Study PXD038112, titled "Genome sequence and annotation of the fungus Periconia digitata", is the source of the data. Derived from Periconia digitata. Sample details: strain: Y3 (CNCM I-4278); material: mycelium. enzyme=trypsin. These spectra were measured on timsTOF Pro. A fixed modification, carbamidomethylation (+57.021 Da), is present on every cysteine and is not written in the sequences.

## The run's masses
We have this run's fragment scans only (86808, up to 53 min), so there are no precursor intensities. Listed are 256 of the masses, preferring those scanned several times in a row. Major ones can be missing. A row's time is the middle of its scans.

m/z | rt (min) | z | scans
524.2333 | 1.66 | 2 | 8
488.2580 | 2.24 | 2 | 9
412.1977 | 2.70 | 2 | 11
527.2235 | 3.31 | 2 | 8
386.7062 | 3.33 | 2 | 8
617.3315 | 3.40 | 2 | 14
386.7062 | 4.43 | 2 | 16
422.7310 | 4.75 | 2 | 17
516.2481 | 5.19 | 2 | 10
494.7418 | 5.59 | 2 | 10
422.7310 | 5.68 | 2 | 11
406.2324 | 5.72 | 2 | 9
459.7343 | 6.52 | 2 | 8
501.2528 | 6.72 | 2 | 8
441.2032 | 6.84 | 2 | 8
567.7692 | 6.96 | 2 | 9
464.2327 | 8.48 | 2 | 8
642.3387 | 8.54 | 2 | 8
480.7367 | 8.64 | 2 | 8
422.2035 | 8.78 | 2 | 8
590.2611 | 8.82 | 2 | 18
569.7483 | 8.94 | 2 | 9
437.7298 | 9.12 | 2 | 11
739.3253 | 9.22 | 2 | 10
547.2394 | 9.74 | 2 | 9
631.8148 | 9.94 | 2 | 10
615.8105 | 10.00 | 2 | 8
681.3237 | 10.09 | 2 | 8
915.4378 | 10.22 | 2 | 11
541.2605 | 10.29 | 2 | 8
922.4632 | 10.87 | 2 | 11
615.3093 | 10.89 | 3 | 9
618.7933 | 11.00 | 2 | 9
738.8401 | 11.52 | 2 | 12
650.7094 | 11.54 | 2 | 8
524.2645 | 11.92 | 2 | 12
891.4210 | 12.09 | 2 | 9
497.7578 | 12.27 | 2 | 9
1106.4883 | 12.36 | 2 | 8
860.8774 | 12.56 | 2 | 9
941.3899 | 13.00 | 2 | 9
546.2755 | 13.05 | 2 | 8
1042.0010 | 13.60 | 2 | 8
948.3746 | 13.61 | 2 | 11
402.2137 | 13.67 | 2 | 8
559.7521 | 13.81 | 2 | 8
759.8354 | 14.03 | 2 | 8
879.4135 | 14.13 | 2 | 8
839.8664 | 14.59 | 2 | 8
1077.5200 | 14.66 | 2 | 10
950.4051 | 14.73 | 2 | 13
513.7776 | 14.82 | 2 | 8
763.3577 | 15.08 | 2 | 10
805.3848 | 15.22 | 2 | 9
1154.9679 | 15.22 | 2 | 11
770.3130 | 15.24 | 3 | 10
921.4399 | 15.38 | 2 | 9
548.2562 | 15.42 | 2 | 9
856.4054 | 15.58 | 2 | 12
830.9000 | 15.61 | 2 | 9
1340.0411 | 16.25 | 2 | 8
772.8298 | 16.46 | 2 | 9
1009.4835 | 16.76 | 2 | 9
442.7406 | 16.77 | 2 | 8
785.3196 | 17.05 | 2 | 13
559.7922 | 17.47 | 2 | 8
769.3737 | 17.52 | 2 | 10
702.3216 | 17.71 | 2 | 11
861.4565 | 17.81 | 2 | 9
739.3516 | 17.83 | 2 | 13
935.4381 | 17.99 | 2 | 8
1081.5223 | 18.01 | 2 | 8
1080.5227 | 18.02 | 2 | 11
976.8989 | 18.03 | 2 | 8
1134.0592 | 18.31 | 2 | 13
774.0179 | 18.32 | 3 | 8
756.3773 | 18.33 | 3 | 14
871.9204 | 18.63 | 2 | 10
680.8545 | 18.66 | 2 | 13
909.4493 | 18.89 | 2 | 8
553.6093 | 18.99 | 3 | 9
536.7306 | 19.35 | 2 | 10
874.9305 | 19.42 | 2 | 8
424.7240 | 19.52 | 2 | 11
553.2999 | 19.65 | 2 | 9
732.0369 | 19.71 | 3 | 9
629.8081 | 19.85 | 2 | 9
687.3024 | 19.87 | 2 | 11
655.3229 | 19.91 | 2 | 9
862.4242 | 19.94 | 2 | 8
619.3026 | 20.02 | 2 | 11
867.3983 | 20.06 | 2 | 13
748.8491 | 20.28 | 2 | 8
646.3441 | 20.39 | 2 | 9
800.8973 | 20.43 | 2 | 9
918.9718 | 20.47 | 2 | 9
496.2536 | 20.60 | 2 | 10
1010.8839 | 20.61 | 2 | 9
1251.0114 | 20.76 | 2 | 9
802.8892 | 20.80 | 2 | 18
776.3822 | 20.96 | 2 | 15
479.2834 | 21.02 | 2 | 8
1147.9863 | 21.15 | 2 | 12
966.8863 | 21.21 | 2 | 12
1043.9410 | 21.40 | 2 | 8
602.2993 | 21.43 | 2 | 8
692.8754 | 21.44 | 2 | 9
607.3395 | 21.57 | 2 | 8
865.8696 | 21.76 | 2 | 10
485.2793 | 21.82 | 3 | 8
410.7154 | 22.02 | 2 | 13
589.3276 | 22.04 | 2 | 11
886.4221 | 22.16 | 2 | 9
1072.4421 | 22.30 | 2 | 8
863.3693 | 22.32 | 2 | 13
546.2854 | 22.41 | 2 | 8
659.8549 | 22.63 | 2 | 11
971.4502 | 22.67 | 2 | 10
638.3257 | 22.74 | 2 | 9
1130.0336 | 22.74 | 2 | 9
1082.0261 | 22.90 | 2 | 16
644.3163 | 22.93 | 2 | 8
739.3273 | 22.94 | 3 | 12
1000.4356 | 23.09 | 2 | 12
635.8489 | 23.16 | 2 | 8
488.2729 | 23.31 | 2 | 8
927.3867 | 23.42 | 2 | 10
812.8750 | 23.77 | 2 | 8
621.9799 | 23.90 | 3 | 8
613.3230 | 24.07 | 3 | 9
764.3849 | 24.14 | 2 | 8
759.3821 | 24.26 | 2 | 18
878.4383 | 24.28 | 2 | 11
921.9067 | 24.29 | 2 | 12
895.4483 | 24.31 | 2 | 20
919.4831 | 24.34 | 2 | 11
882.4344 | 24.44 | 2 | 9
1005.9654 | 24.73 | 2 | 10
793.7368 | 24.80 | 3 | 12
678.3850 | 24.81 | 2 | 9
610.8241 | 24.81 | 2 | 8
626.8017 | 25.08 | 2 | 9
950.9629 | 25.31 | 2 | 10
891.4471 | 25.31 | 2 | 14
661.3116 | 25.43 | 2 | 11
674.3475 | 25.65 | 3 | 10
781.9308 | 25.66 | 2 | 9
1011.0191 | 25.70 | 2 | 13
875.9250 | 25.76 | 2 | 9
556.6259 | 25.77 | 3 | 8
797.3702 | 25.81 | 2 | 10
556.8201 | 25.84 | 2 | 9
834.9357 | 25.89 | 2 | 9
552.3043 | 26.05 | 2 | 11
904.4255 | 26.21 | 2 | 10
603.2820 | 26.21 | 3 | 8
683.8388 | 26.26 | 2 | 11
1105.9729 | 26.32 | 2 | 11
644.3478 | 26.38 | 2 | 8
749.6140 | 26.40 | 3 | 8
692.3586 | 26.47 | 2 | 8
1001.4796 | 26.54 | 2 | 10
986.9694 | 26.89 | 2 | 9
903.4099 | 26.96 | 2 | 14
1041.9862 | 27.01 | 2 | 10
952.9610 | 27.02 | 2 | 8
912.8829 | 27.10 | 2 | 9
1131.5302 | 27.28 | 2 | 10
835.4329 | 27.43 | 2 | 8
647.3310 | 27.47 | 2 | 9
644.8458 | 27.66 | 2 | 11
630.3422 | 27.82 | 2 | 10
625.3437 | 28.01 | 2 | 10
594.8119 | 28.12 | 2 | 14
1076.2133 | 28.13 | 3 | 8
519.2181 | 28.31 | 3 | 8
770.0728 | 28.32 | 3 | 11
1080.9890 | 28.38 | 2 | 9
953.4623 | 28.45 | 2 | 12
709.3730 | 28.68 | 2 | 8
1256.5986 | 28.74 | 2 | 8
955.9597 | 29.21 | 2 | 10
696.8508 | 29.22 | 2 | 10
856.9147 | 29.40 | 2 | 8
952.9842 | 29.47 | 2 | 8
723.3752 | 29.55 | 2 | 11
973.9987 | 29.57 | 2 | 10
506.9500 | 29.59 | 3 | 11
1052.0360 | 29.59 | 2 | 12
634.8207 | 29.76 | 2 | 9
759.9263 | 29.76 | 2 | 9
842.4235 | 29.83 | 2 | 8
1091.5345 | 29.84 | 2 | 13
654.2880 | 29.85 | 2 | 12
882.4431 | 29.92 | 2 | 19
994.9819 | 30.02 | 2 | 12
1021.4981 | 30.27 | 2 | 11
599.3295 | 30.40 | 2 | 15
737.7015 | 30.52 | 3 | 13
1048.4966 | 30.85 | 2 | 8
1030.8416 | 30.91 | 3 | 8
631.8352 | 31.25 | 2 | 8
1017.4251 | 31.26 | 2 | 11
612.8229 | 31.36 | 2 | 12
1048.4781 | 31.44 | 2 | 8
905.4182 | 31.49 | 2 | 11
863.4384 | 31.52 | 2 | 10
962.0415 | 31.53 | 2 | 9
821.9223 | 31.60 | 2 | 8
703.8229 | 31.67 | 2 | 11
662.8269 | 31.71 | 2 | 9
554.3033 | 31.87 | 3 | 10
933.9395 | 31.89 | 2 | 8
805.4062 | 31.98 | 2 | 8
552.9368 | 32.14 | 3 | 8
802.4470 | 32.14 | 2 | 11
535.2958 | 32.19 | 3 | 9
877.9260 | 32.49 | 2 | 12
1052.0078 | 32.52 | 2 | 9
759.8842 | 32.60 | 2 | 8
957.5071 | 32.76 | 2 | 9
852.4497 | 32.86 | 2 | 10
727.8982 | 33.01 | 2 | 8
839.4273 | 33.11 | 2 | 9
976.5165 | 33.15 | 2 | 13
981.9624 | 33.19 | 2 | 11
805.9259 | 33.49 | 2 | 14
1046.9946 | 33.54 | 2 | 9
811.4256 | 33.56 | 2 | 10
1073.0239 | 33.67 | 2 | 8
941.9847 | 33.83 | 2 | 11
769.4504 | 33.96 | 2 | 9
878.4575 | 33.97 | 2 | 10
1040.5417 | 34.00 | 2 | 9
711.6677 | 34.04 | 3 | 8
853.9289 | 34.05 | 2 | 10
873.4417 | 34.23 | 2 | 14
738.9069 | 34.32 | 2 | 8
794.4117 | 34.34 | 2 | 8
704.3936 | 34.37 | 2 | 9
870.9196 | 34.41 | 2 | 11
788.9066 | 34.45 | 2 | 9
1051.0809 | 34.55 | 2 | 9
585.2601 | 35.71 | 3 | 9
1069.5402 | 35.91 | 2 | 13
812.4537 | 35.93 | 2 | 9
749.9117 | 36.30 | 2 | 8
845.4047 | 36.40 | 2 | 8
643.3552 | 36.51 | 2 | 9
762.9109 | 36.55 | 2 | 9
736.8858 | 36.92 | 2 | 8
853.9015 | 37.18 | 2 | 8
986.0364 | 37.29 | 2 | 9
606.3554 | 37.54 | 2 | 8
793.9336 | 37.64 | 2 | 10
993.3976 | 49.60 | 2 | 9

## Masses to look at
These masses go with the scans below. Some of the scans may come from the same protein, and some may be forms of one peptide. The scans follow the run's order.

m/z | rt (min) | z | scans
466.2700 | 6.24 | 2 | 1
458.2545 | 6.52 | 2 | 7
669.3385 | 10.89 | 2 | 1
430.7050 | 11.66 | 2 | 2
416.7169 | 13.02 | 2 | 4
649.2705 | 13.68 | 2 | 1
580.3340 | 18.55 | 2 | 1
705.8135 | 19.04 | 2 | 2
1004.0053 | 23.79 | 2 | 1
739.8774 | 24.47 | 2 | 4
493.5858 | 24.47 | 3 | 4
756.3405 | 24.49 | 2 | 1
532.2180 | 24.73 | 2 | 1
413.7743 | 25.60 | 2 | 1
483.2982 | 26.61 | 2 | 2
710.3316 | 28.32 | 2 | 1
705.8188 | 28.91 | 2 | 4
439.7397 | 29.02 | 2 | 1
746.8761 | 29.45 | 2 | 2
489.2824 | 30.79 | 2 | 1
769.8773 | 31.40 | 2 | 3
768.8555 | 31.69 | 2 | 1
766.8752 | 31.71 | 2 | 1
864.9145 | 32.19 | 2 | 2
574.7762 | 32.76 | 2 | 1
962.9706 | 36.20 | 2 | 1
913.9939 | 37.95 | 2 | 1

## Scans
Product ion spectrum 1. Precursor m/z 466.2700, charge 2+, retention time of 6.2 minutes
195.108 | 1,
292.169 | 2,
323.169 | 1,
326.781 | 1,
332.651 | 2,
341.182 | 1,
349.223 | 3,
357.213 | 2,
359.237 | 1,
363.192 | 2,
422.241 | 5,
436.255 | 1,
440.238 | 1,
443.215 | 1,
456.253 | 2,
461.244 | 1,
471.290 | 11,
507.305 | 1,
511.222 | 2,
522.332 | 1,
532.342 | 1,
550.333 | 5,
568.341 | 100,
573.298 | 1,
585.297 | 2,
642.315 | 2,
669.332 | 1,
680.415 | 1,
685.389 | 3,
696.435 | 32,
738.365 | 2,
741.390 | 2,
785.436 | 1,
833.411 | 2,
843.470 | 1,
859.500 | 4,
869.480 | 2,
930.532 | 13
Explained peaks: no assignments
Top hit: no peptide assigned

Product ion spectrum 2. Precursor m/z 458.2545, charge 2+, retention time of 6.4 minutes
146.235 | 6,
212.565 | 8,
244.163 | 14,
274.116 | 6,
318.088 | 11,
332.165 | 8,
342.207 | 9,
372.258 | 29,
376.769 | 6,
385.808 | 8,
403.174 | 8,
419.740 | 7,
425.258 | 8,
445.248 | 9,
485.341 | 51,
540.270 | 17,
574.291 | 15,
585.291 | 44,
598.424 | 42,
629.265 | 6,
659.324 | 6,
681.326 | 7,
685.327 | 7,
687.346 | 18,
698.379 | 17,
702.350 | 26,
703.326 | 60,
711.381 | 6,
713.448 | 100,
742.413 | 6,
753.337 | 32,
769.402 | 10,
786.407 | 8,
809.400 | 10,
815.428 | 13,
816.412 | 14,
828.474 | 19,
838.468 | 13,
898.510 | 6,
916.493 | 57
Explained peaks: y2 (244.163); y3 (372.258); y4 (485.341); y5 (598.424); y6 (713.448); y7 (828.474); b3 (318.088); b7 (769.402)
Top hit: SDDIIKPK [very strong, 99%]

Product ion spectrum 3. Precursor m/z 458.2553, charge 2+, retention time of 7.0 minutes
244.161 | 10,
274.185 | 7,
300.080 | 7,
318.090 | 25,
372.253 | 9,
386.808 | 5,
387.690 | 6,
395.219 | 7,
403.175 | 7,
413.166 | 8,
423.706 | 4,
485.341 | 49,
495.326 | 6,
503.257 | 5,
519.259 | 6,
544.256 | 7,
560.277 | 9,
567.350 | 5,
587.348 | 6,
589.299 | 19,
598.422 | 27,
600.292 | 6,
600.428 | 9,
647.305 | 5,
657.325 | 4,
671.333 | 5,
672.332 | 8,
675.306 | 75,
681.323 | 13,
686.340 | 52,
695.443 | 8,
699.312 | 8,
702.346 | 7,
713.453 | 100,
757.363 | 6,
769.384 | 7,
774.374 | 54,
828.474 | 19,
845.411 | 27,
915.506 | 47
The same precursor as scan 2. Recurring here: scan 2's b3, y2, y3, y4, y5, y6 and y7.
Explained peaks: y2 (244.161); y3 (372.253); y4 (485.341); y5 (598.422); y6 (713.453); y7 (828.474); b3 (318.090); b5 (544.256); y6-H2O (695.443); b3-H2O (300.080); b4-H2O (413.166); parent (915.506)
Top hit: SDDIIKPK [very strong, 99%]

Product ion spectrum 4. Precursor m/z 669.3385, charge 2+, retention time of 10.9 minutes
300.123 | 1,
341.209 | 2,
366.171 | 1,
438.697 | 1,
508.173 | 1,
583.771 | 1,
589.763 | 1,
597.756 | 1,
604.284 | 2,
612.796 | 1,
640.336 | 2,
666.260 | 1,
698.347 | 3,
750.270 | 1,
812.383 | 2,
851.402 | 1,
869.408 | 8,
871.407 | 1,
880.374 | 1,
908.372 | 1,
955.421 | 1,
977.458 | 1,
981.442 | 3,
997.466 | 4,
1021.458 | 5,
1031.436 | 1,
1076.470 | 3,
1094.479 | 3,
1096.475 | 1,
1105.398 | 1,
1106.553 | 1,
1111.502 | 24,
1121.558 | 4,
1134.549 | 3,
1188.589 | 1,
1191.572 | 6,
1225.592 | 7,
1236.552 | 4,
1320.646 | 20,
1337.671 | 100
Explained peaks: y6 (698.347); y7 (812.383); y8 (869.408); y9 (997.466); y10 (1111.502); y11(2+) (612.796); b6 (640.336); b9 (1021.458); b10 (1134.549); b11 (1191.572); y8-H2O (851.402); y10-NH3 (1094.479); y11-NH3(2+) (604.284); a10 (1106.553); parent (1337.671)
Top hit: LLNQGNHDELGK [very strong, 99%]

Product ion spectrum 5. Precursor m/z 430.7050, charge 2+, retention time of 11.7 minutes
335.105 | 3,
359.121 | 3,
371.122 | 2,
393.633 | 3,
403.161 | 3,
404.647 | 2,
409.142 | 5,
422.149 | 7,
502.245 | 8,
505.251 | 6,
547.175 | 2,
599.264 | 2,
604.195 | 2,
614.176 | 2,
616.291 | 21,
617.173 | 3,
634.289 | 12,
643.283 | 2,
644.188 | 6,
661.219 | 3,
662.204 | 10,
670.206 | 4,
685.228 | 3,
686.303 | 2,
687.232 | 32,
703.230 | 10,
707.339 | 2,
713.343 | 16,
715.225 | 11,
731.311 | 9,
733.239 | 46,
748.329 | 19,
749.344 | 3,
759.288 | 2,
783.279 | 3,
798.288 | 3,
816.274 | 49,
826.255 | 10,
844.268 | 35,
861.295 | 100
Explained peaks: y4 (502.245); y5 (616.291); y6 (713.343); y5-NH3 (599.264)
Top hit: FPNPEEK [moderate, 65%]; else anything else [very weak, 35%]

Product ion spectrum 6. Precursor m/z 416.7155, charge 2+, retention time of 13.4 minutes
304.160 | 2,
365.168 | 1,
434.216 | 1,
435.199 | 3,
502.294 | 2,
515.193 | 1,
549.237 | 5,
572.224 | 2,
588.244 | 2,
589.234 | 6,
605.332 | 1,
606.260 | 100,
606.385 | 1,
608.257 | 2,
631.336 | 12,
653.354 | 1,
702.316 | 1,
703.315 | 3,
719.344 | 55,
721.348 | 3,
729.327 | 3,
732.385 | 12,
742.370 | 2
Explained peaks: y2 (304.160); y3 (435.199); y4 (549.237); y5 (606.260); y6 (719.344); y5-H2O (588.244); y5-NH3 (589.234); y6-NH3 (702.316)
Top hit: LLGNMER [very strong, 99%]

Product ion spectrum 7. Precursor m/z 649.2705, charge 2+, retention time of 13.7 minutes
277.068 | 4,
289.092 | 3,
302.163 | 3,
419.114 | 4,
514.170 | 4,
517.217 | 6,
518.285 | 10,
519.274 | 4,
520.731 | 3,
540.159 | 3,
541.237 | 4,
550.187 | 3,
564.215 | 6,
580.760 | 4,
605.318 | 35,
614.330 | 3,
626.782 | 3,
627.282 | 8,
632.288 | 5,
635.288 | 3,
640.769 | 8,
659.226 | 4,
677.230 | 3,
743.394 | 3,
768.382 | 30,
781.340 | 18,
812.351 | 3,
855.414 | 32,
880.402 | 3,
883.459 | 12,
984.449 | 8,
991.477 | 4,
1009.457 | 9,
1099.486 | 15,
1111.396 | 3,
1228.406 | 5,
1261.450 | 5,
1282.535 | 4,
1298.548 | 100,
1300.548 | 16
Explained peaks: y7 (781.340); y8 (880.402); y9 (1009.457); b2 (289.092); b4 (517.217); parent-NH3(2+) (640.769)
Top hit: CQEVFDGTGER [weak, 45%]; else anything else [weak, 55%]

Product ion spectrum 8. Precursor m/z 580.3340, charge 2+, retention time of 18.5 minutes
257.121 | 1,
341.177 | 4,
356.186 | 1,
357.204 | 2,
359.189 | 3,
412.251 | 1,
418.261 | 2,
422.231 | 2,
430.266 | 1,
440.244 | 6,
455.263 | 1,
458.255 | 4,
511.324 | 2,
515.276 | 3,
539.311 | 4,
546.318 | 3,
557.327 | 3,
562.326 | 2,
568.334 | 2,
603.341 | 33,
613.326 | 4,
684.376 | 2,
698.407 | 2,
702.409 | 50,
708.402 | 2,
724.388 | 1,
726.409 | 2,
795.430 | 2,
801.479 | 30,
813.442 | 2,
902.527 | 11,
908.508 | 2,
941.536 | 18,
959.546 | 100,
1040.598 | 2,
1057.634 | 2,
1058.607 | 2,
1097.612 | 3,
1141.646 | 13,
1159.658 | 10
Explained peaks: y4 (418.261); y5 (546.318); y6 (603.341); y7 (702.409); y8 (801.479); y9 (902.527); y10 (959.546); y11 (1058.607); b4 (359.189); b5 (458.255); b6 (557.327); b9 (813.442); y10-H2O (941.536); y11-H2O (1040.598); b4-H2O (341.177); b5-H2O (440.244); b6-H2O (539.311); b8-H2O (724.388); b9-H2O (795.430); b10-H2O (908.508); a5 (430.266); parent (1159.658); internal GQA (257.121)
Top hit: TVGTVVGQAISK [very strong, 99%]

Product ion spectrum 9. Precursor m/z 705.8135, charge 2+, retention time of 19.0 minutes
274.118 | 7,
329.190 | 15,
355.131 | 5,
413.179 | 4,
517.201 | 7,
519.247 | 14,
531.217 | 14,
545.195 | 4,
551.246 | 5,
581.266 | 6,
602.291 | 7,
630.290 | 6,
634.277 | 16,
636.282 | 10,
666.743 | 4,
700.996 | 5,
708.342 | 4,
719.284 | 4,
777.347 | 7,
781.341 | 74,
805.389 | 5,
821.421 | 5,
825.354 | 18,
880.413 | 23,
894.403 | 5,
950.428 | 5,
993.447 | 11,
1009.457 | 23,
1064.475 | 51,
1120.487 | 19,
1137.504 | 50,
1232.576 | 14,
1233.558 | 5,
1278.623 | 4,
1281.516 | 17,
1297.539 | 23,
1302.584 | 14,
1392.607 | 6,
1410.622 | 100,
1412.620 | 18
Explained peaks: y5 (519.247); y6 (634.277); y7 (781.341); y8 (880.413); y9 (1009.457); y10 (1137.504); y11 (1297.539); b2 (274.118); b4 (531.217); b5 (630.290); b6 (777.347); y10-NH3 (1120.487); a5 (602.291); parent (1410.622); internal CQEV (517.201)
Top hit: LCQEVFDGTGER [very strong, 99%]

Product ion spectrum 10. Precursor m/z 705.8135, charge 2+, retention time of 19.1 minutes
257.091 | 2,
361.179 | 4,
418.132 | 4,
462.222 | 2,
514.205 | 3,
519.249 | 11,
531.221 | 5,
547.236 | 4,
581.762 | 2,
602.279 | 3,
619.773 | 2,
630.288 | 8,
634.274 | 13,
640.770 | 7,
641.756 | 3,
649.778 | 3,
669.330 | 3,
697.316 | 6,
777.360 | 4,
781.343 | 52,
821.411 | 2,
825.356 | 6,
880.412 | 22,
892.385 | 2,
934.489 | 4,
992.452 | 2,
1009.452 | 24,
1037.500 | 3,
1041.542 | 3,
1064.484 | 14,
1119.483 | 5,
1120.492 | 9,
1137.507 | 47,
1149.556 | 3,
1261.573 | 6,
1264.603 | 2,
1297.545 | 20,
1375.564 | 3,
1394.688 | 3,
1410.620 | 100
Same precursor as scan 9 and at about the same time. The peaks in common include scan 9's b6, y5, y6, y7, y8, y9, y10 and y11.
Explained peaks: y3 (361.179); y4 (462.222); y5 (519.249); y6 (634.274); y7 (781.343); y8 (880.412); y9 (1009.452); y10 (1137.507); y11 (1297.545); b4 (531.221); b5 (630.288); b6 (777.360); b7 (892.385); y10-NH3 (1120.492); y11-NH3(2+) (640.770); parent (1410.620)
Top hit: LCQEVFDGTGER [very strong, 99%]

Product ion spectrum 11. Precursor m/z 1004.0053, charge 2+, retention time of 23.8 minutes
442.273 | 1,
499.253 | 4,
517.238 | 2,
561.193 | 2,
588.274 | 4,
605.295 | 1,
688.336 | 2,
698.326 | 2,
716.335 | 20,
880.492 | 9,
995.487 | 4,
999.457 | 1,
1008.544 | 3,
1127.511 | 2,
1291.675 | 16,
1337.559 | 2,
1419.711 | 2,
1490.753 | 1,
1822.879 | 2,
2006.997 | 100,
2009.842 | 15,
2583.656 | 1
Explained peaks: y4 (442.273); y9 (880.492); y10 (1008.544); y13 (1291.675); y14 (1419.711); y15 (1490.753); y18 (1822.879); b5 (517.238); b6 (588.274); b7 (716.335); b10 (999.457); b11 (1127.511); b7-H2O (698.326); a7 (688.336); parent-NH3(2+) (995.487); parent (2006.997)
Top hit: AICTAAQPGEQPGNLGPGLR [strong, 90%]

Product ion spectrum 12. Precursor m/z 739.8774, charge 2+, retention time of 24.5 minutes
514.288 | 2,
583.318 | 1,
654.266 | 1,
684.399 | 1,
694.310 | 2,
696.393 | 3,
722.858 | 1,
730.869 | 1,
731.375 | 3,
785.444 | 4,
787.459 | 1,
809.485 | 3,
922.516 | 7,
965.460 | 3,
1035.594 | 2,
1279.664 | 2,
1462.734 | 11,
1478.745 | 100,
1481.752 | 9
Explained peaks: y4 (514.288); y6 (684.399); y7 (785.444); y8 (922.516); y9 (1035.594); y11 (1279.664); b6 (694.310); b9 (965.460); parent-H2O(2+) (730.869); parent-NH3(2+) (731.375); parent (1478.745)
Top hit: AQDELHTGLPELR [very strong, 99%]

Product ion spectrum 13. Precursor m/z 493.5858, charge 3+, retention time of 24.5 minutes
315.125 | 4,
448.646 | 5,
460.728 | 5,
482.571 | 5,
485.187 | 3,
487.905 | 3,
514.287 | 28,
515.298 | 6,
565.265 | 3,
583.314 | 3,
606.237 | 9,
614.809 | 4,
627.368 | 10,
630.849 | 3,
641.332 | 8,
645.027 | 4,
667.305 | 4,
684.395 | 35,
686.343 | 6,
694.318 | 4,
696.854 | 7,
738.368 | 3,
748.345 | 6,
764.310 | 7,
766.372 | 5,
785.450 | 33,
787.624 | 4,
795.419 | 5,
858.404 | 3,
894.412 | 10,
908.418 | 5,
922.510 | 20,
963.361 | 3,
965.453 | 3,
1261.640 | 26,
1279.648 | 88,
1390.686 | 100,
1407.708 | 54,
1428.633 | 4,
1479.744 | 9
Same neutral mass as scan 12, at another charge and at about the same time. The peaks in common include scan 12's b6, b9, y4, y6, y7, y8 and y11.
Explained peaks: y4 (514.287); y5 (627.368); y6 (684.395); y7 (785.450); y8 (922.510); y11 (1279.648); y12 (1407.708); b3 (315.125); b6 (694.318); b9 (965.453); y11-H2O (1261.640); y12-NH3 (1390.686); parent-NH3(3+) (487.905)
Top hit: AQDELHTGLPELR [very strong, 99%]

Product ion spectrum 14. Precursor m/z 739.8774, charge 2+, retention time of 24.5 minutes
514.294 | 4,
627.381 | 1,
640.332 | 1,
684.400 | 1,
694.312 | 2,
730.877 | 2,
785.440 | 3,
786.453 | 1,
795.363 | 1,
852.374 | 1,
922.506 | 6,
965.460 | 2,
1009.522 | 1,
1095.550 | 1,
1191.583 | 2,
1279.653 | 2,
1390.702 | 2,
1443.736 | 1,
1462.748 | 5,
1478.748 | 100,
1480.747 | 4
The same precursor as scan 12 and at about the same time. Shared peaks include scan 12's b6, b9, y4, y6, y7, y8 and y11.
Explained peaks: y4 (514.294); y5 (627.381); y6 (684.400); y7 (785.440); y8 (922.506); y11 (1279.653); y11(2+) (640.332); b6 (694.312); b7 (795.363); b8 (852.374); b9 (965.460); y12-NH3 (1390.702); parent-H2O(2+) (730.877); parent (1478.748)
Top hit: AQDELHTGLPELR [very strong, 99%]

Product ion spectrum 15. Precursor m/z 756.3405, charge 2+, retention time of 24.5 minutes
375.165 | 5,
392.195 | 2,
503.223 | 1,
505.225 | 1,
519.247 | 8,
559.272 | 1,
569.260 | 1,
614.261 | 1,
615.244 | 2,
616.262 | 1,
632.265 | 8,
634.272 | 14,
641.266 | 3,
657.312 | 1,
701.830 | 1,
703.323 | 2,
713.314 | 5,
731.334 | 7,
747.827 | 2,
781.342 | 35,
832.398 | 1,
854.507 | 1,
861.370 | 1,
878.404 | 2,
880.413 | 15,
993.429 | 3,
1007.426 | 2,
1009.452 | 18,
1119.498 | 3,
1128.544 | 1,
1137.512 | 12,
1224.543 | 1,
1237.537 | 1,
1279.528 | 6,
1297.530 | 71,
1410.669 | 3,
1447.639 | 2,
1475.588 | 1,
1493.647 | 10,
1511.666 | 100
Against scan 9, the neutral mass is about 101.05 Da heavier. Shared peaks include that scan's y5, y6, y7, y8, y9, y10 and y11. Moved by the same mass: scan 9's b2 to 375.165 (b3 here), b4 to 632.265 (b5 here), b5 to 731.334 (b6 here), b6 to 878.404 (b7 here).
Explained peaks: y5 (519.247); y6 (634.272); y7 (781.342); y8 (880.413); y9 (1009.452); y9(2+) (505.225); y10 (1137.512); y10(2+) (569.260); y11 (1297.530); b3 (375.165); b4 (503.223); b5 (632.265); b6 (731.334); b7 (878.404); b8 (993.429); y6-H2O (616.262); y10-H2O (1119.498); y11-H2O (1279.528); b5-H2O (614.261); b5-NH3 (615.244); b6-H2O (713.314); b7-NH3 (861.370); parent-NH3(2+) (747.827); parent (1511.666)
Top hit: TLCQEVFDGTGER [very strong, 99%]

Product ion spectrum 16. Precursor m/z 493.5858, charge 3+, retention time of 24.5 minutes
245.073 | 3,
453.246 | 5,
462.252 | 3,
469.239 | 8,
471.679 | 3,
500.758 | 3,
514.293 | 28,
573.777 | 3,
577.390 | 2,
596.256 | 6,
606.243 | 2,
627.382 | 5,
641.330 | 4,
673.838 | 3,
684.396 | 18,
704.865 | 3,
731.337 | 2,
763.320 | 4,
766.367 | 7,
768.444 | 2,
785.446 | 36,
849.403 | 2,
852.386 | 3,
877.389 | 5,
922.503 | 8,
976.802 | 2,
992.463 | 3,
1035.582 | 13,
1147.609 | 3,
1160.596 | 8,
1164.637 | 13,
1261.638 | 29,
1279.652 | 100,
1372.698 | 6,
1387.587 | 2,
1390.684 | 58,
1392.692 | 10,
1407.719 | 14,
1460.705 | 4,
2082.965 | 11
Same precursor as scan 13 and at about the same time. The peaks in common include scan 13's y4, y5, y6, y7, y8, y11 and y12.
Explained peaks: y4 (514.293); y5 (627.382); y6 (684.396); y7 (785.446); y8 (922.503); y9 (1035.582); y10 (1164.637); y11 (1279.652); y12 (1407.719); b8 (852.386); y8-NH3(2+) (453.246); y10-NH3 (1147.609); y11-H2O (1261.638); y12-NH3 (1390.684); internal DE (245.073)
Top hit: AQDELHTGLPELR [very strong, 99%]

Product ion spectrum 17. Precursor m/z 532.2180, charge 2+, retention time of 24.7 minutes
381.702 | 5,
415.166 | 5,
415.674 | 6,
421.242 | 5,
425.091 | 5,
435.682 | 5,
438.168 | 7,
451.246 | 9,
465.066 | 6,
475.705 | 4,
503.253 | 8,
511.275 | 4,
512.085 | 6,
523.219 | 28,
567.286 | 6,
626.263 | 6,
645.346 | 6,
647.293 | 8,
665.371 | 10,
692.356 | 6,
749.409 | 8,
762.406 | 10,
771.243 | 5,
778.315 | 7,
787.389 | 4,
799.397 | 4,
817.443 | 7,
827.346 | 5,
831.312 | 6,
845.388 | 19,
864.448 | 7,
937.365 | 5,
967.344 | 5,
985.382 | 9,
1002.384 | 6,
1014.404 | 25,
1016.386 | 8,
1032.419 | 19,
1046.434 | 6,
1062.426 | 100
Explained peaks: no assignments
Top hit: unknown

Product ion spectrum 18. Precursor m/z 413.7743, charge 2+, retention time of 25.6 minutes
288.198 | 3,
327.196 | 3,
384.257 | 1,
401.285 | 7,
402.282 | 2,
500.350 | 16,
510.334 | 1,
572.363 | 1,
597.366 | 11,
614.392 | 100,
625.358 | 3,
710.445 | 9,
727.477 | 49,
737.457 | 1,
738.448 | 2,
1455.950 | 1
Explained peaks: y2 (288.198); y3 (401.285); y4 (500.350); y5 (614.392); y6 (727.477); b3 (327.196); y3-NH3 (384.257); y5-NH3 (597.366); y6-NH3 (710.445)
Top hit: VLNVILR [very strong, 99%]

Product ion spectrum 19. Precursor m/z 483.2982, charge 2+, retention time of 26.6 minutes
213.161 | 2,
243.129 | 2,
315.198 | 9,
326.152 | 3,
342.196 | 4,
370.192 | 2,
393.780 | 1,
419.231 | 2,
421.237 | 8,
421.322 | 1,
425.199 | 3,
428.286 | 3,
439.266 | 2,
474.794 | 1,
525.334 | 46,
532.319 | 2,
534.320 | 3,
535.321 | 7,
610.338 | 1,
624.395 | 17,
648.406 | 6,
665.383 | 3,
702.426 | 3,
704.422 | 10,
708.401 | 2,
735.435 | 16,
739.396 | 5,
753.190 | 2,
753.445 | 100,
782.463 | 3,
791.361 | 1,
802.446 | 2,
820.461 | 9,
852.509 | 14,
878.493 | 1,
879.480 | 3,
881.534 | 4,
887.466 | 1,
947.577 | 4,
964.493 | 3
Explained peaks: y3 (315.198); y4 (428.286); y5 (525.334); y6 (624.395); y7 (753.445); y8 (852.509); b2 (213.161); b3 (342.196); y7-H2O (735.435); parent-NH3(2+) (474.794)
Top hit: LVEVPLPAK [very strong, 99%]

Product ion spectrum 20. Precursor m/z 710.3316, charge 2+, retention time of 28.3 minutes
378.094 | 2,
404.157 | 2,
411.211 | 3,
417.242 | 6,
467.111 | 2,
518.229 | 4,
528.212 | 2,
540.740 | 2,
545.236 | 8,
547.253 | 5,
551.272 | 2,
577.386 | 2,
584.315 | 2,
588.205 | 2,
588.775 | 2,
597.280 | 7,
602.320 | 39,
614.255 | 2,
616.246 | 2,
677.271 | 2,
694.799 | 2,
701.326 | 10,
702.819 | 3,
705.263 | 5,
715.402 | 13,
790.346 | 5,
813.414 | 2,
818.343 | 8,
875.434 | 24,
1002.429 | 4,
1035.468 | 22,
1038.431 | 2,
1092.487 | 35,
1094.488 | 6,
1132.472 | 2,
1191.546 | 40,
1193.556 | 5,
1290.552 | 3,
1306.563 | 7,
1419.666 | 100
Explained peaks: y3 (417.242); y5 (602.320); y6 (715.402); y7 (875.434); y8 (1035.468); y8(2+) (518.229); y9 (1092.487); y10 (1191.546); y11 (1306.563); b5 (545.236); b6 (705.263); b7 (818.343); b10 (1132.472); y5-H2O (584.315); a6 (677.271); a7 (790.346); parent-H2O(2+) (701.326); parent (1419.666)
Top hit: LDVGCCIGQELR [very strong, 99%]

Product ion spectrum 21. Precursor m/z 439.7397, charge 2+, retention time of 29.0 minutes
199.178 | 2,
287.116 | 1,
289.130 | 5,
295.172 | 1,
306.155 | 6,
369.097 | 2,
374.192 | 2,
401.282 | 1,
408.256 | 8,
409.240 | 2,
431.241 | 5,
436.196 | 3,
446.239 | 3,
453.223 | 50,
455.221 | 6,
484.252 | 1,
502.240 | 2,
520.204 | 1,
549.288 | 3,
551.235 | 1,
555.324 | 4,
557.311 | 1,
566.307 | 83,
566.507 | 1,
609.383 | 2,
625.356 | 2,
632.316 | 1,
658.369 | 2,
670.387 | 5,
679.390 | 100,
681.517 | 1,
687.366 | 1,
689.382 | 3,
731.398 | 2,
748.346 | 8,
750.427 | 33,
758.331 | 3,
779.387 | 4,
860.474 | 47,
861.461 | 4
Explained peaks: y2 (306.155); y3 (453.223); y4 (566.307); y5 (679.390); y6 (750.427); y2-NH3 (289.130); y3-NH3 (436.196); b3-H2O (295.172); b4-H2O (408.256); b4-NH3 (409.240); b5-H2O (555.324)
Top hit: QALLFMR [strong, 90%]

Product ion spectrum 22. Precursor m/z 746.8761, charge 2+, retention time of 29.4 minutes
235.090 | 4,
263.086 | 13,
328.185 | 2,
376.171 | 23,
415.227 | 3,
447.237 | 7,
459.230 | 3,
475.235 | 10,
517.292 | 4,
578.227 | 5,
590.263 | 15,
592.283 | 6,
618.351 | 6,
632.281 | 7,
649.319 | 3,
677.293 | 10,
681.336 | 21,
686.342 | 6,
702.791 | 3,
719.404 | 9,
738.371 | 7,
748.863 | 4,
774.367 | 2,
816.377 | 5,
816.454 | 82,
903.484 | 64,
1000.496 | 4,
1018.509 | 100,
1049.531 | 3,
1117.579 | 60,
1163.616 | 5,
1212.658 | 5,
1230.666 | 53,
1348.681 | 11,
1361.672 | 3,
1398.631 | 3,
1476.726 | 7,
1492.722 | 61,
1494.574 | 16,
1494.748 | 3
Explained peaks: y6 (618.351); y7 (719.404); y8 (816.454); y9 (903.484); y10 (1018.509); y11 (1117.579); y12 (1230.666); b2 (263.086); b3 (376.171); b4 (475.235); b5 (590.263); b6 (677.293); y10-H2O (1000.496); y12-H2O (1212.658); a2 (235.090); parent-NH3(2+) (738.371); internal LVD (328.185)
Top hit: MMLVDSPTTTIAGR [very strong, 99%]

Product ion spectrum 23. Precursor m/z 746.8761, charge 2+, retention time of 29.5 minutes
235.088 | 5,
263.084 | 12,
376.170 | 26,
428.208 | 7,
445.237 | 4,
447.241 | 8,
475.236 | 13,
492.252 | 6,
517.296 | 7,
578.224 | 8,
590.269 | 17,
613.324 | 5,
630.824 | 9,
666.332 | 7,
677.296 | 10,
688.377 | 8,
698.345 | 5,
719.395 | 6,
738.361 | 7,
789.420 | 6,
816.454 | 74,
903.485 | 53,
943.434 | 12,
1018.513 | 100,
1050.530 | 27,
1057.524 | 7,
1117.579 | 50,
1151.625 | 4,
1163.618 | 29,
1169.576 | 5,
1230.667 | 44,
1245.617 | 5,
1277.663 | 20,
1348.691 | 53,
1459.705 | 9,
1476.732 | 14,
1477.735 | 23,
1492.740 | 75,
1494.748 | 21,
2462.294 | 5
The same precursor as scan 22 and at about the same time. The peaks in common include that scan's b5, b6, y7, y8, y9, y10, y11 and y12.
Explained peaks: y7 (719.395); y8 (816.454); y9 (903.485); y10 (1018.513); y11 (1117.579); y12 (1230.667); b2 (263.084); b3 (376.170); b4 (475.236); b5 (590.269); b6 (677.296); a2 (235.088); a4 (447.241); parent-NH3(2+) (738.361); parent (1492.740)
Top hit: MMLVDSPTTTIAGR [strong, 90%]

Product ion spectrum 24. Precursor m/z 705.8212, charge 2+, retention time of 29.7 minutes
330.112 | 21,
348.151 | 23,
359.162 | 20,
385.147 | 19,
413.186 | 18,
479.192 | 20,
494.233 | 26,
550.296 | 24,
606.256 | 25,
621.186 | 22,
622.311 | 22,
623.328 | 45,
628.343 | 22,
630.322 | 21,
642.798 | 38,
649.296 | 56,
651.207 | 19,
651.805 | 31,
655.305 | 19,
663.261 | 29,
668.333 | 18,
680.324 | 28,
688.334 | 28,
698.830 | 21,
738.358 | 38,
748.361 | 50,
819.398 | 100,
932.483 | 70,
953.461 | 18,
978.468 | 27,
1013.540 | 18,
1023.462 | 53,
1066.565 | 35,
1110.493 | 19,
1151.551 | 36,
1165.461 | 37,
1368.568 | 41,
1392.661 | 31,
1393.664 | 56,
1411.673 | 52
Explained peaks: y4 (479.192); y6 (649.296); y7 (748.361); y8 (819.398); y9 (932.483); b3-H2O (330.112)
Top hit: MESMLAVGIDGCK [strong, 90%]

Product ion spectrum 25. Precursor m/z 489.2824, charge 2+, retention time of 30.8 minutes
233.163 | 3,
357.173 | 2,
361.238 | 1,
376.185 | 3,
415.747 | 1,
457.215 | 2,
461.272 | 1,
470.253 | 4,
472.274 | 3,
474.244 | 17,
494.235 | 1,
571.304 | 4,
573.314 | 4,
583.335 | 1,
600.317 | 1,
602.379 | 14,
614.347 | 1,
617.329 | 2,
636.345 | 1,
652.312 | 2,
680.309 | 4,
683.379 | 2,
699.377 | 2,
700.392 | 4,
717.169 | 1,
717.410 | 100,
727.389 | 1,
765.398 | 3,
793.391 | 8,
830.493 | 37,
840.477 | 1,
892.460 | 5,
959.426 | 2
Explained peaks: y3 (361.238); y5 (602.379); y6 (717.410); y7 (830.493); y7(2+) (415.747); b3 (376.185); b5 (617.329); y4-NH3 (472.274); y6-NH3 (700.392); a2 (233.163); internal DLQ (357.173)
Top hit: FLDLQITK [moderate, 80%]; else anything else [very weak, 20%]

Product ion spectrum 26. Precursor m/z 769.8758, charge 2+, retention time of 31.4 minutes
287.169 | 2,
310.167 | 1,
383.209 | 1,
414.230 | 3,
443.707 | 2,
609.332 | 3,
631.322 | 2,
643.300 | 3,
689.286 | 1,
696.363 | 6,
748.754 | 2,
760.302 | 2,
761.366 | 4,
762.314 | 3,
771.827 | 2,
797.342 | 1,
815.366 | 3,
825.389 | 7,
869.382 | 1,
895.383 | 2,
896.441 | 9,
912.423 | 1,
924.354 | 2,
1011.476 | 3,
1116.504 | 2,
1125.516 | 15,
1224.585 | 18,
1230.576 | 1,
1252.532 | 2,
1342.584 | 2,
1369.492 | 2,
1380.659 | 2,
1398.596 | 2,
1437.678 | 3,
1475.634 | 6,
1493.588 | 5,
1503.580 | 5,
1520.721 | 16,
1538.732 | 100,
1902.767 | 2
Explained peaks: y2 (310.167); y4 (609.332); y5 (696.363); y6 (825.389); y7 (896.441); y8 (1011.476); y9 (1125.516); y10 (1224.585); y12 (1380.659); y13 (1437.678); b5 (414.230); b7 (643.300); b11 (1116.504); parent-NH3(2+) (761.366); parent (1538.732)
Top hit: TGGVVNDAESWIYK [very strong, 99%]

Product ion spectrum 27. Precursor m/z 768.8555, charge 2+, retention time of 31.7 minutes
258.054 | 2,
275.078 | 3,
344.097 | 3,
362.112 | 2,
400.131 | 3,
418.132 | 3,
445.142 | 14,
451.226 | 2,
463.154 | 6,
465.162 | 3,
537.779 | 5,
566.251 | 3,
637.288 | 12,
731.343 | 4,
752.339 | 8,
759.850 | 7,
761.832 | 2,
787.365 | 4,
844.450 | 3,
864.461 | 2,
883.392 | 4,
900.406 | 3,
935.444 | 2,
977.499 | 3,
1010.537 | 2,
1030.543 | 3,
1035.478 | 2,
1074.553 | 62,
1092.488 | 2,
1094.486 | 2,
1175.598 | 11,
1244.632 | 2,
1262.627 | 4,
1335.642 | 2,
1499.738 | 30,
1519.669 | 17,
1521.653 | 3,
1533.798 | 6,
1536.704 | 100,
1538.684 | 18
Explained peaks: y3 (451.226); y4 (566.251); y5 (637.288); y8 (977.499); y9 (1074.553); y9(2+) (537.779); y10 (1175.598); y11 (1262.627); b2 (275.078); b3 (362.112); b4 (463.154); b8 (900.406); y11-H2O (1244.632); b2-NH3 (258.054); b3-H2O (344.097); b4-H2O (445.142); b8-NH3 (883.392); parent-H2O(2+) (759.850); parent (1536.704)
Top hit: CNSTPNIIADFER [very strong, 99%]

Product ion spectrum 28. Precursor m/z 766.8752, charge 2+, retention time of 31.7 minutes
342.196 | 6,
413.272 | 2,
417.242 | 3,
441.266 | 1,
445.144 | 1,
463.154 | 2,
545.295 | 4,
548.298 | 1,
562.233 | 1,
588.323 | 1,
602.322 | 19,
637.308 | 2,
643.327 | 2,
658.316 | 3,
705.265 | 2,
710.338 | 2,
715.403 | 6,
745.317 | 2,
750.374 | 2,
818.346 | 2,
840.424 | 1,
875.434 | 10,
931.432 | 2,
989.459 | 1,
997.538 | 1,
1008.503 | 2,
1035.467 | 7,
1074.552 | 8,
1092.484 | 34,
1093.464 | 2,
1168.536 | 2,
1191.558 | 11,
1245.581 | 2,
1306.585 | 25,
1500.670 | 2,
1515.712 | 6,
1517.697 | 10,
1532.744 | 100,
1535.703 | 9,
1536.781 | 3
Against scan 20, this peptide measures about 113.09 Da heavier. Shared peaks include that scan's y3, y5, y6, y7, y8, y9, y10 and y11. Moved by the same mass: that scan's b5 to 658.316 (b6 here), b6 to 818.346 (b7 here), b7 to 931.432 (b8 here).
Explained peaks: y3 (417.242); y4 (545.295); y5 (602.322); y6 (715.403); y7 (875.434); y8 (1035.467); y9 (1092.484); y10 (1191.558); y11 (1306.585); y12(2+) (710.338); b3 (342.196); b4 (441.266); b6 (658.316); b7 (818.346); b8 (931.432); a4 (413.272); parent (1532.744)
Top hit: LLDVGCCIGQELR [very strong, 99%]

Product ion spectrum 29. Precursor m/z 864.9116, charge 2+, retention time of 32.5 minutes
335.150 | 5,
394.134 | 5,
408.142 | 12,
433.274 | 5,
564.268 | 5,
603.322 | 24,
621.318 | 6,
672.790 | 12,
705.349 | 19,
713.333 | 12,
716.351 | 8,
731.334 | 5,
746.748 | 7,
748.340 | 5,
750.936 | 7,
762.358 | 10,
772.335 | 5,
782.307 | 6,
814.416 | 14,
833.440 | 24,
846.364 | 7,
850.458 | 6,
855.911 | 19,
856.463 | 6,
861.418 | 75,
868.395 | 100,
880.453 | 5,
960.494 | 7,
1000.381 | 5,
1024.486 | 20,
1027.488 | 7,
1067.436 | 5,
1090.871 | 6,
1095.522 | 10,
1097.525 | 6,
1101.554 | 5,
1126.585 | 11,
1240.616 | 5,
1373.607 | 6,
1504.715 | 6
Explained peaks: y8 (868.395); y10 (1024.486); y11 (1095.522); y13 (1373.607); b6 (705.349); b7 (762.358); parent-H2O(2+) (855.911); internal EDY (408.142)
Top hit: ILEDYAGVPGENIMAH [strong, 90%]

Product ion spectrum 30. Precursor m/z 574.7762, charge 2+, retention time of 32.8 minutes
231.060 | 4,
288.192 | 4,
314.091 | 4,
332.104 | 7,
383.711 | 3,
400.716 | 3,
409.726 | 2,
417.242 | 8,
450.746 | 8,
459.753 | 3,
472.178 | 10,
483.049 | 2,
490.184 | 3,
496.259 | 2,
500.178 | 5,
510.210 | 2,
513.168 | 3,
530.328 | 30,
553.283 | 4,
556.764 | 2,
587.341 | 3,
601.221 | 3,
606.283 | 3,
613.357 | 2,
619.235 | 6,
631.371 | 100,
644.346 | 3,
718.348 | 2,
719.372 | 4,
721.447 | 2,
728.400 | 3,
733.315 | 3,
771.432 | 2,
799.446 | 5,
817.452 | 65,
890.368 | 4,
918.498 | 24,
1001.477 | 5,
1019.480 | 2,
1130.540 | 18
Explained peaks: y3 (417.242); y4 (530.328); y5 (631.371); y6 (817.452); y7 (918.498); y7(2+) (459.753); b2 (231.060); b3 (332.104); b5 (619.235); y5-H2O (613.357); y6-H2O (799.446); y6-NH3(2+) (400.716); y7-H2O(2+) (450.746); b3-H2O (314.091); b4-H2O (500.178); b5-H2O (601.221)
Top hit: DDTWTLEIR [very strong, 99%]

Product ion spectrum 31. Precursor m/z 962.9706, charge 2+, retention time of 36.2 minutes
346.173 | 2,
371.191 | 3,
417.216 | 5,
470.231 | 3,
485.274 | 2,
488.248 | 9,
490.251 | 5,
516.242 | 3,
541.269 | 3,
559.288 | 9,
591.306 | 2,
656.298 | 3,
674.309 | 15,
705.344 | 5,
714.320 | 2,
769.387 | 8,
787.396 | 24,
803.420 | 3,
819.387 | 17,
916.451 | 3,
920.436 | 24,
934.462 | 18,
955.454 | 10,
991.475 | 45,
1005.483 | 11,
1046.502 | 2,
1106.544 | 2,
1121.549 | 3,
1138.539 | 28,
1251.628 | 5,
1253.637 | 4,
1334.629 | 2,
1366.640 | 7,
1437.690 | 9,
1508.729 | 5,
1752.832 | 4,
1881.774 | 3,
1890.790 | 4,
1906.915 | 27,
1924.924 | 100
Explained peaks: y4 (490.251); y5 (591.306); y6 (705.344); y7 (819.387); y8 (920.436); y9 (991.475); y10 (1138.539); y11 (1251.628); y12 (1366.640); y13 (1437.690); y14 (1508.729); y16 (1752.832); b4 (417.216); b5 (488.248); b6 (559.288); b7 (674.309); b8 (787.396); b9 (934.462); b10 (1005.483); b11 (1106.544); b13 (1334.629); b5-H2O (470.231); b6-H2O (541.269); b7-H2O (656.298); b8-H2O (769.387); b9-H2O (916.451); parent (1924.924); internal LAAD (371.191)
Top hit: ATMLAADLFATNNTDLSR [very strong, 99%]

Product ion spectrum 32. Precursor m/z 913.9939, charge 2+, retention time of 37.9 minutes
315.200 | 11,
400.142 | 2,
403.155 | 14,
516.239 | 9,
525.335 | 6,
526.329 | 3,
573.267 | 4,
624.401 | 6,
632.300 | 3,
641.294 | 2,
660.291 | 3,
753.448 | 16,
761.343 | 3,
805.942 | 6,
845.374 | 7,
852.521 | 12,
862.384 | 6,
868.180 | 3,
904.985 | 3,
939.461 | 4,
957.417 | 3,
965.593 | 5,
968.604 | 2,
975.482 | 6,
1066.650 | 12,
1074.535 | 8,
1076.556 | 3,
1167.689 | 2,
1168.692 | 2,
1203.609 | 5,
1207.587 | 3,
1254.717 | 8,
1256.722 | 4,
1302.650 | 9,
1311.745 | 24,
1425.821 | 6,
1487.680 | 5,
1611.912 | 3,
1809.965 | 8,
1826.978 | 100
Compared with scan 19, the neutral mass is about 861.39 Da heavier. Recurring here: scan 19's y3, y5, y6, y7 and y8. Shifted by that mass: that scan's b2 to 1074.535 (b10 here).
Explained peaks: y3 (315.200); y5 (525.335); y6 (624.401); y7 (753.448); y8 (852.521); y9 (965.593); y10 (1066.650); y11 (1167.689); y12 (1254.717); y13 (1311.745); y15(2+) (805.942); b3 (403.155); b4 (516.239); b5 (573.267); b6 (660.291); b7 (761.343); b8 (862.384); b9 (975.482); b10 (1074.535); b12 (1302.650); a6 (632.300); parent-H2O(2+) (904.985); parent (1826.978); y11 isotope (1168.692)
Top hit: TDWIGSTTLVEVPLPAK [very strong, 99%]

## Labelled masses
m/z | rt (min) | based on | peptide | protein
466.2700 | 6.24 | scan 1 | unknown | -
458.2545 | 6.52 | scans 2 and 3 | SDDIIKPK | Multiprotein-bridging factor 1 (A0A9W4XSN8)
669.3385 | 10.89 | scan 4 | LLNQGNHDELGK | Phosphoglucomutase-2 (A0A9W4UHI6)
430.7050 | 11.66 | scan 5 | FPNPEEK (uncertain) | Phosphoglucomutase-2 (A0A9W4UHI6), if the peptide is right
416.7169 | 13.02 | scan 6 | LLGNMER | Multiprotein-bridging factor 1 (A0A9W4XSN8)
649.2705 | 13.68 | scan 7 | CQEVFDGTGER (only a guess) | Methyltransferase domain-containing protein (A0A9W4U586), if the peptide is right
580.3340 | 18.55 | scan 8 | TVGTVVGQAISK | Multiprotein-bridging factor 1 (A0A9W4XSN8)
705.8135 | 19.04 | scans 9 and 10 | LCQEVFDGTGER | Methyltransferase domain-containing protein (A0A9W4U586)
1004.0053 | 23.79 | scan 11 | AICTAAQPGEQPGNLGPGLR | Phosphoglucomutase-2 (A0A9W4UHI6)
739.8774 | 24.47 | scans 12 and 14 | AQDELHTGLPELR | Methyltransferase domain-containing protein (A0A9W4U586)
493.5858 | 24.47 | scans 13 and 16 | AQDELHTGLPELR | Methyltransferase domain-containing protein (A0A9W4U586)
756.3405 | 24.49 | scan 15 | TLCQEVFDGTGER | Methyltransferase domain-containing protein (A0A9W4U586)
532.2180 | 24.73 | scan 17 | unknown | -
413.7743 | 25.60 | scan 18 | VLNVILR | Multiprotein-bridging factor 1 (A0A9W4XSN8)
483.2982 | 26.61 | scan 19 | LVEVPLPAK | Methyltransferase domain-containing protein (A0A9W4U586)
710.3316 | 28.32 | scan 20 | LDVGCCIGQELR | Methyltransferase domain-containing protein (A0A9W4U586)
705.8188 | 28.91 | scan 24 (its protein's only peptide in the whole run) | MESMLAVGIDGCK | Ribosomal RNA-processing protein 41 (A0A9W4UH01) (rests on one peptide)
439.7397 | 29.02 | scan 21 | QALLFMR | Methyltransferase domain-containing protein (A0A9W4U586)
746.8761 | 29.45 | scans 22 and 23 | MMLVDSPTTTIAGR | Methyltransferase domain-containing protein (A0A9W4U586)
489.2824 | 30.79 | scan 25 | FLDLQITK (uncertain) | Methyltransferase domain-containing protein (A0A9W4U586), if the peptide is right
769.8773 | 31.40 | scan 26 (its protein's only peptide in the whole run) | TGGVVNDAESWIYK | Uncharacterized protein (A0A9W4XJX9) (rests on one peptide)
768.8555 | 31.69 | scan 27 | CNSTPNIIADFER | Multiprotein-bridging factor 1 (A0A9W4XSN8)
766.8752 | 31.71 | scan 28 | LLDVGCCIGQELR | Methyltransferase domain-containing protein (A0A9W4U586)
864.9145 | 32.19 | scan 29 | ILEDYAGVPGENIMAH | Methyltransferase domain-containing protein (A0A9W4U586)
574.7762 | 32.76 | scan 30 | DDTWTLEIR | Methyltransferase domain-containing protein (A0A9W4U586)
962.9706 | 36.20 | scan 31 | ATMLAADLFATNNTDLSR | Methyltransferase domain-containing protein (A0A9W4U586)
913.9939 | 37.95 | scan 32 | TDWIGSTTLVEVPLPAK | Methyltransferase domain-containing protein (A0A9W4U586)

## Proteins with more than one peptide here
- Scans 2, 3, 6, 8, 18 and 27: 5 peptides of Multiprotein-bridging factor 1 (PDIGIT_LOCUS15356, A0A9W4XSN8). These scans cover residues 190-209, 231-243 and 252-265 of its 278 residues.
- Scans 4 and 11: 2 peptides of Phosphoglucomutase-2 (PDIGIT_LOCUS8189, A0A9W4UHI6). These scans cover residues 30-41 and 217-236 of its 586 residues. Scan 5 may belong here too.
- Scans 9, 10, 12, 13, 14, 15, 16, 19, 20, 21, 22, 23, 28, 29, 30, 31 and 32: 12 peptides of Methyltransferase domain-containing protein (PDIGIT_LOCUS2293, A0A9W4U586). These scans cover residues 4-33, 35-50, 96-108, 145-162, 186-206, 237-249 and 272-280 of its 287 residues. Scans 7 and 25 may belong here too.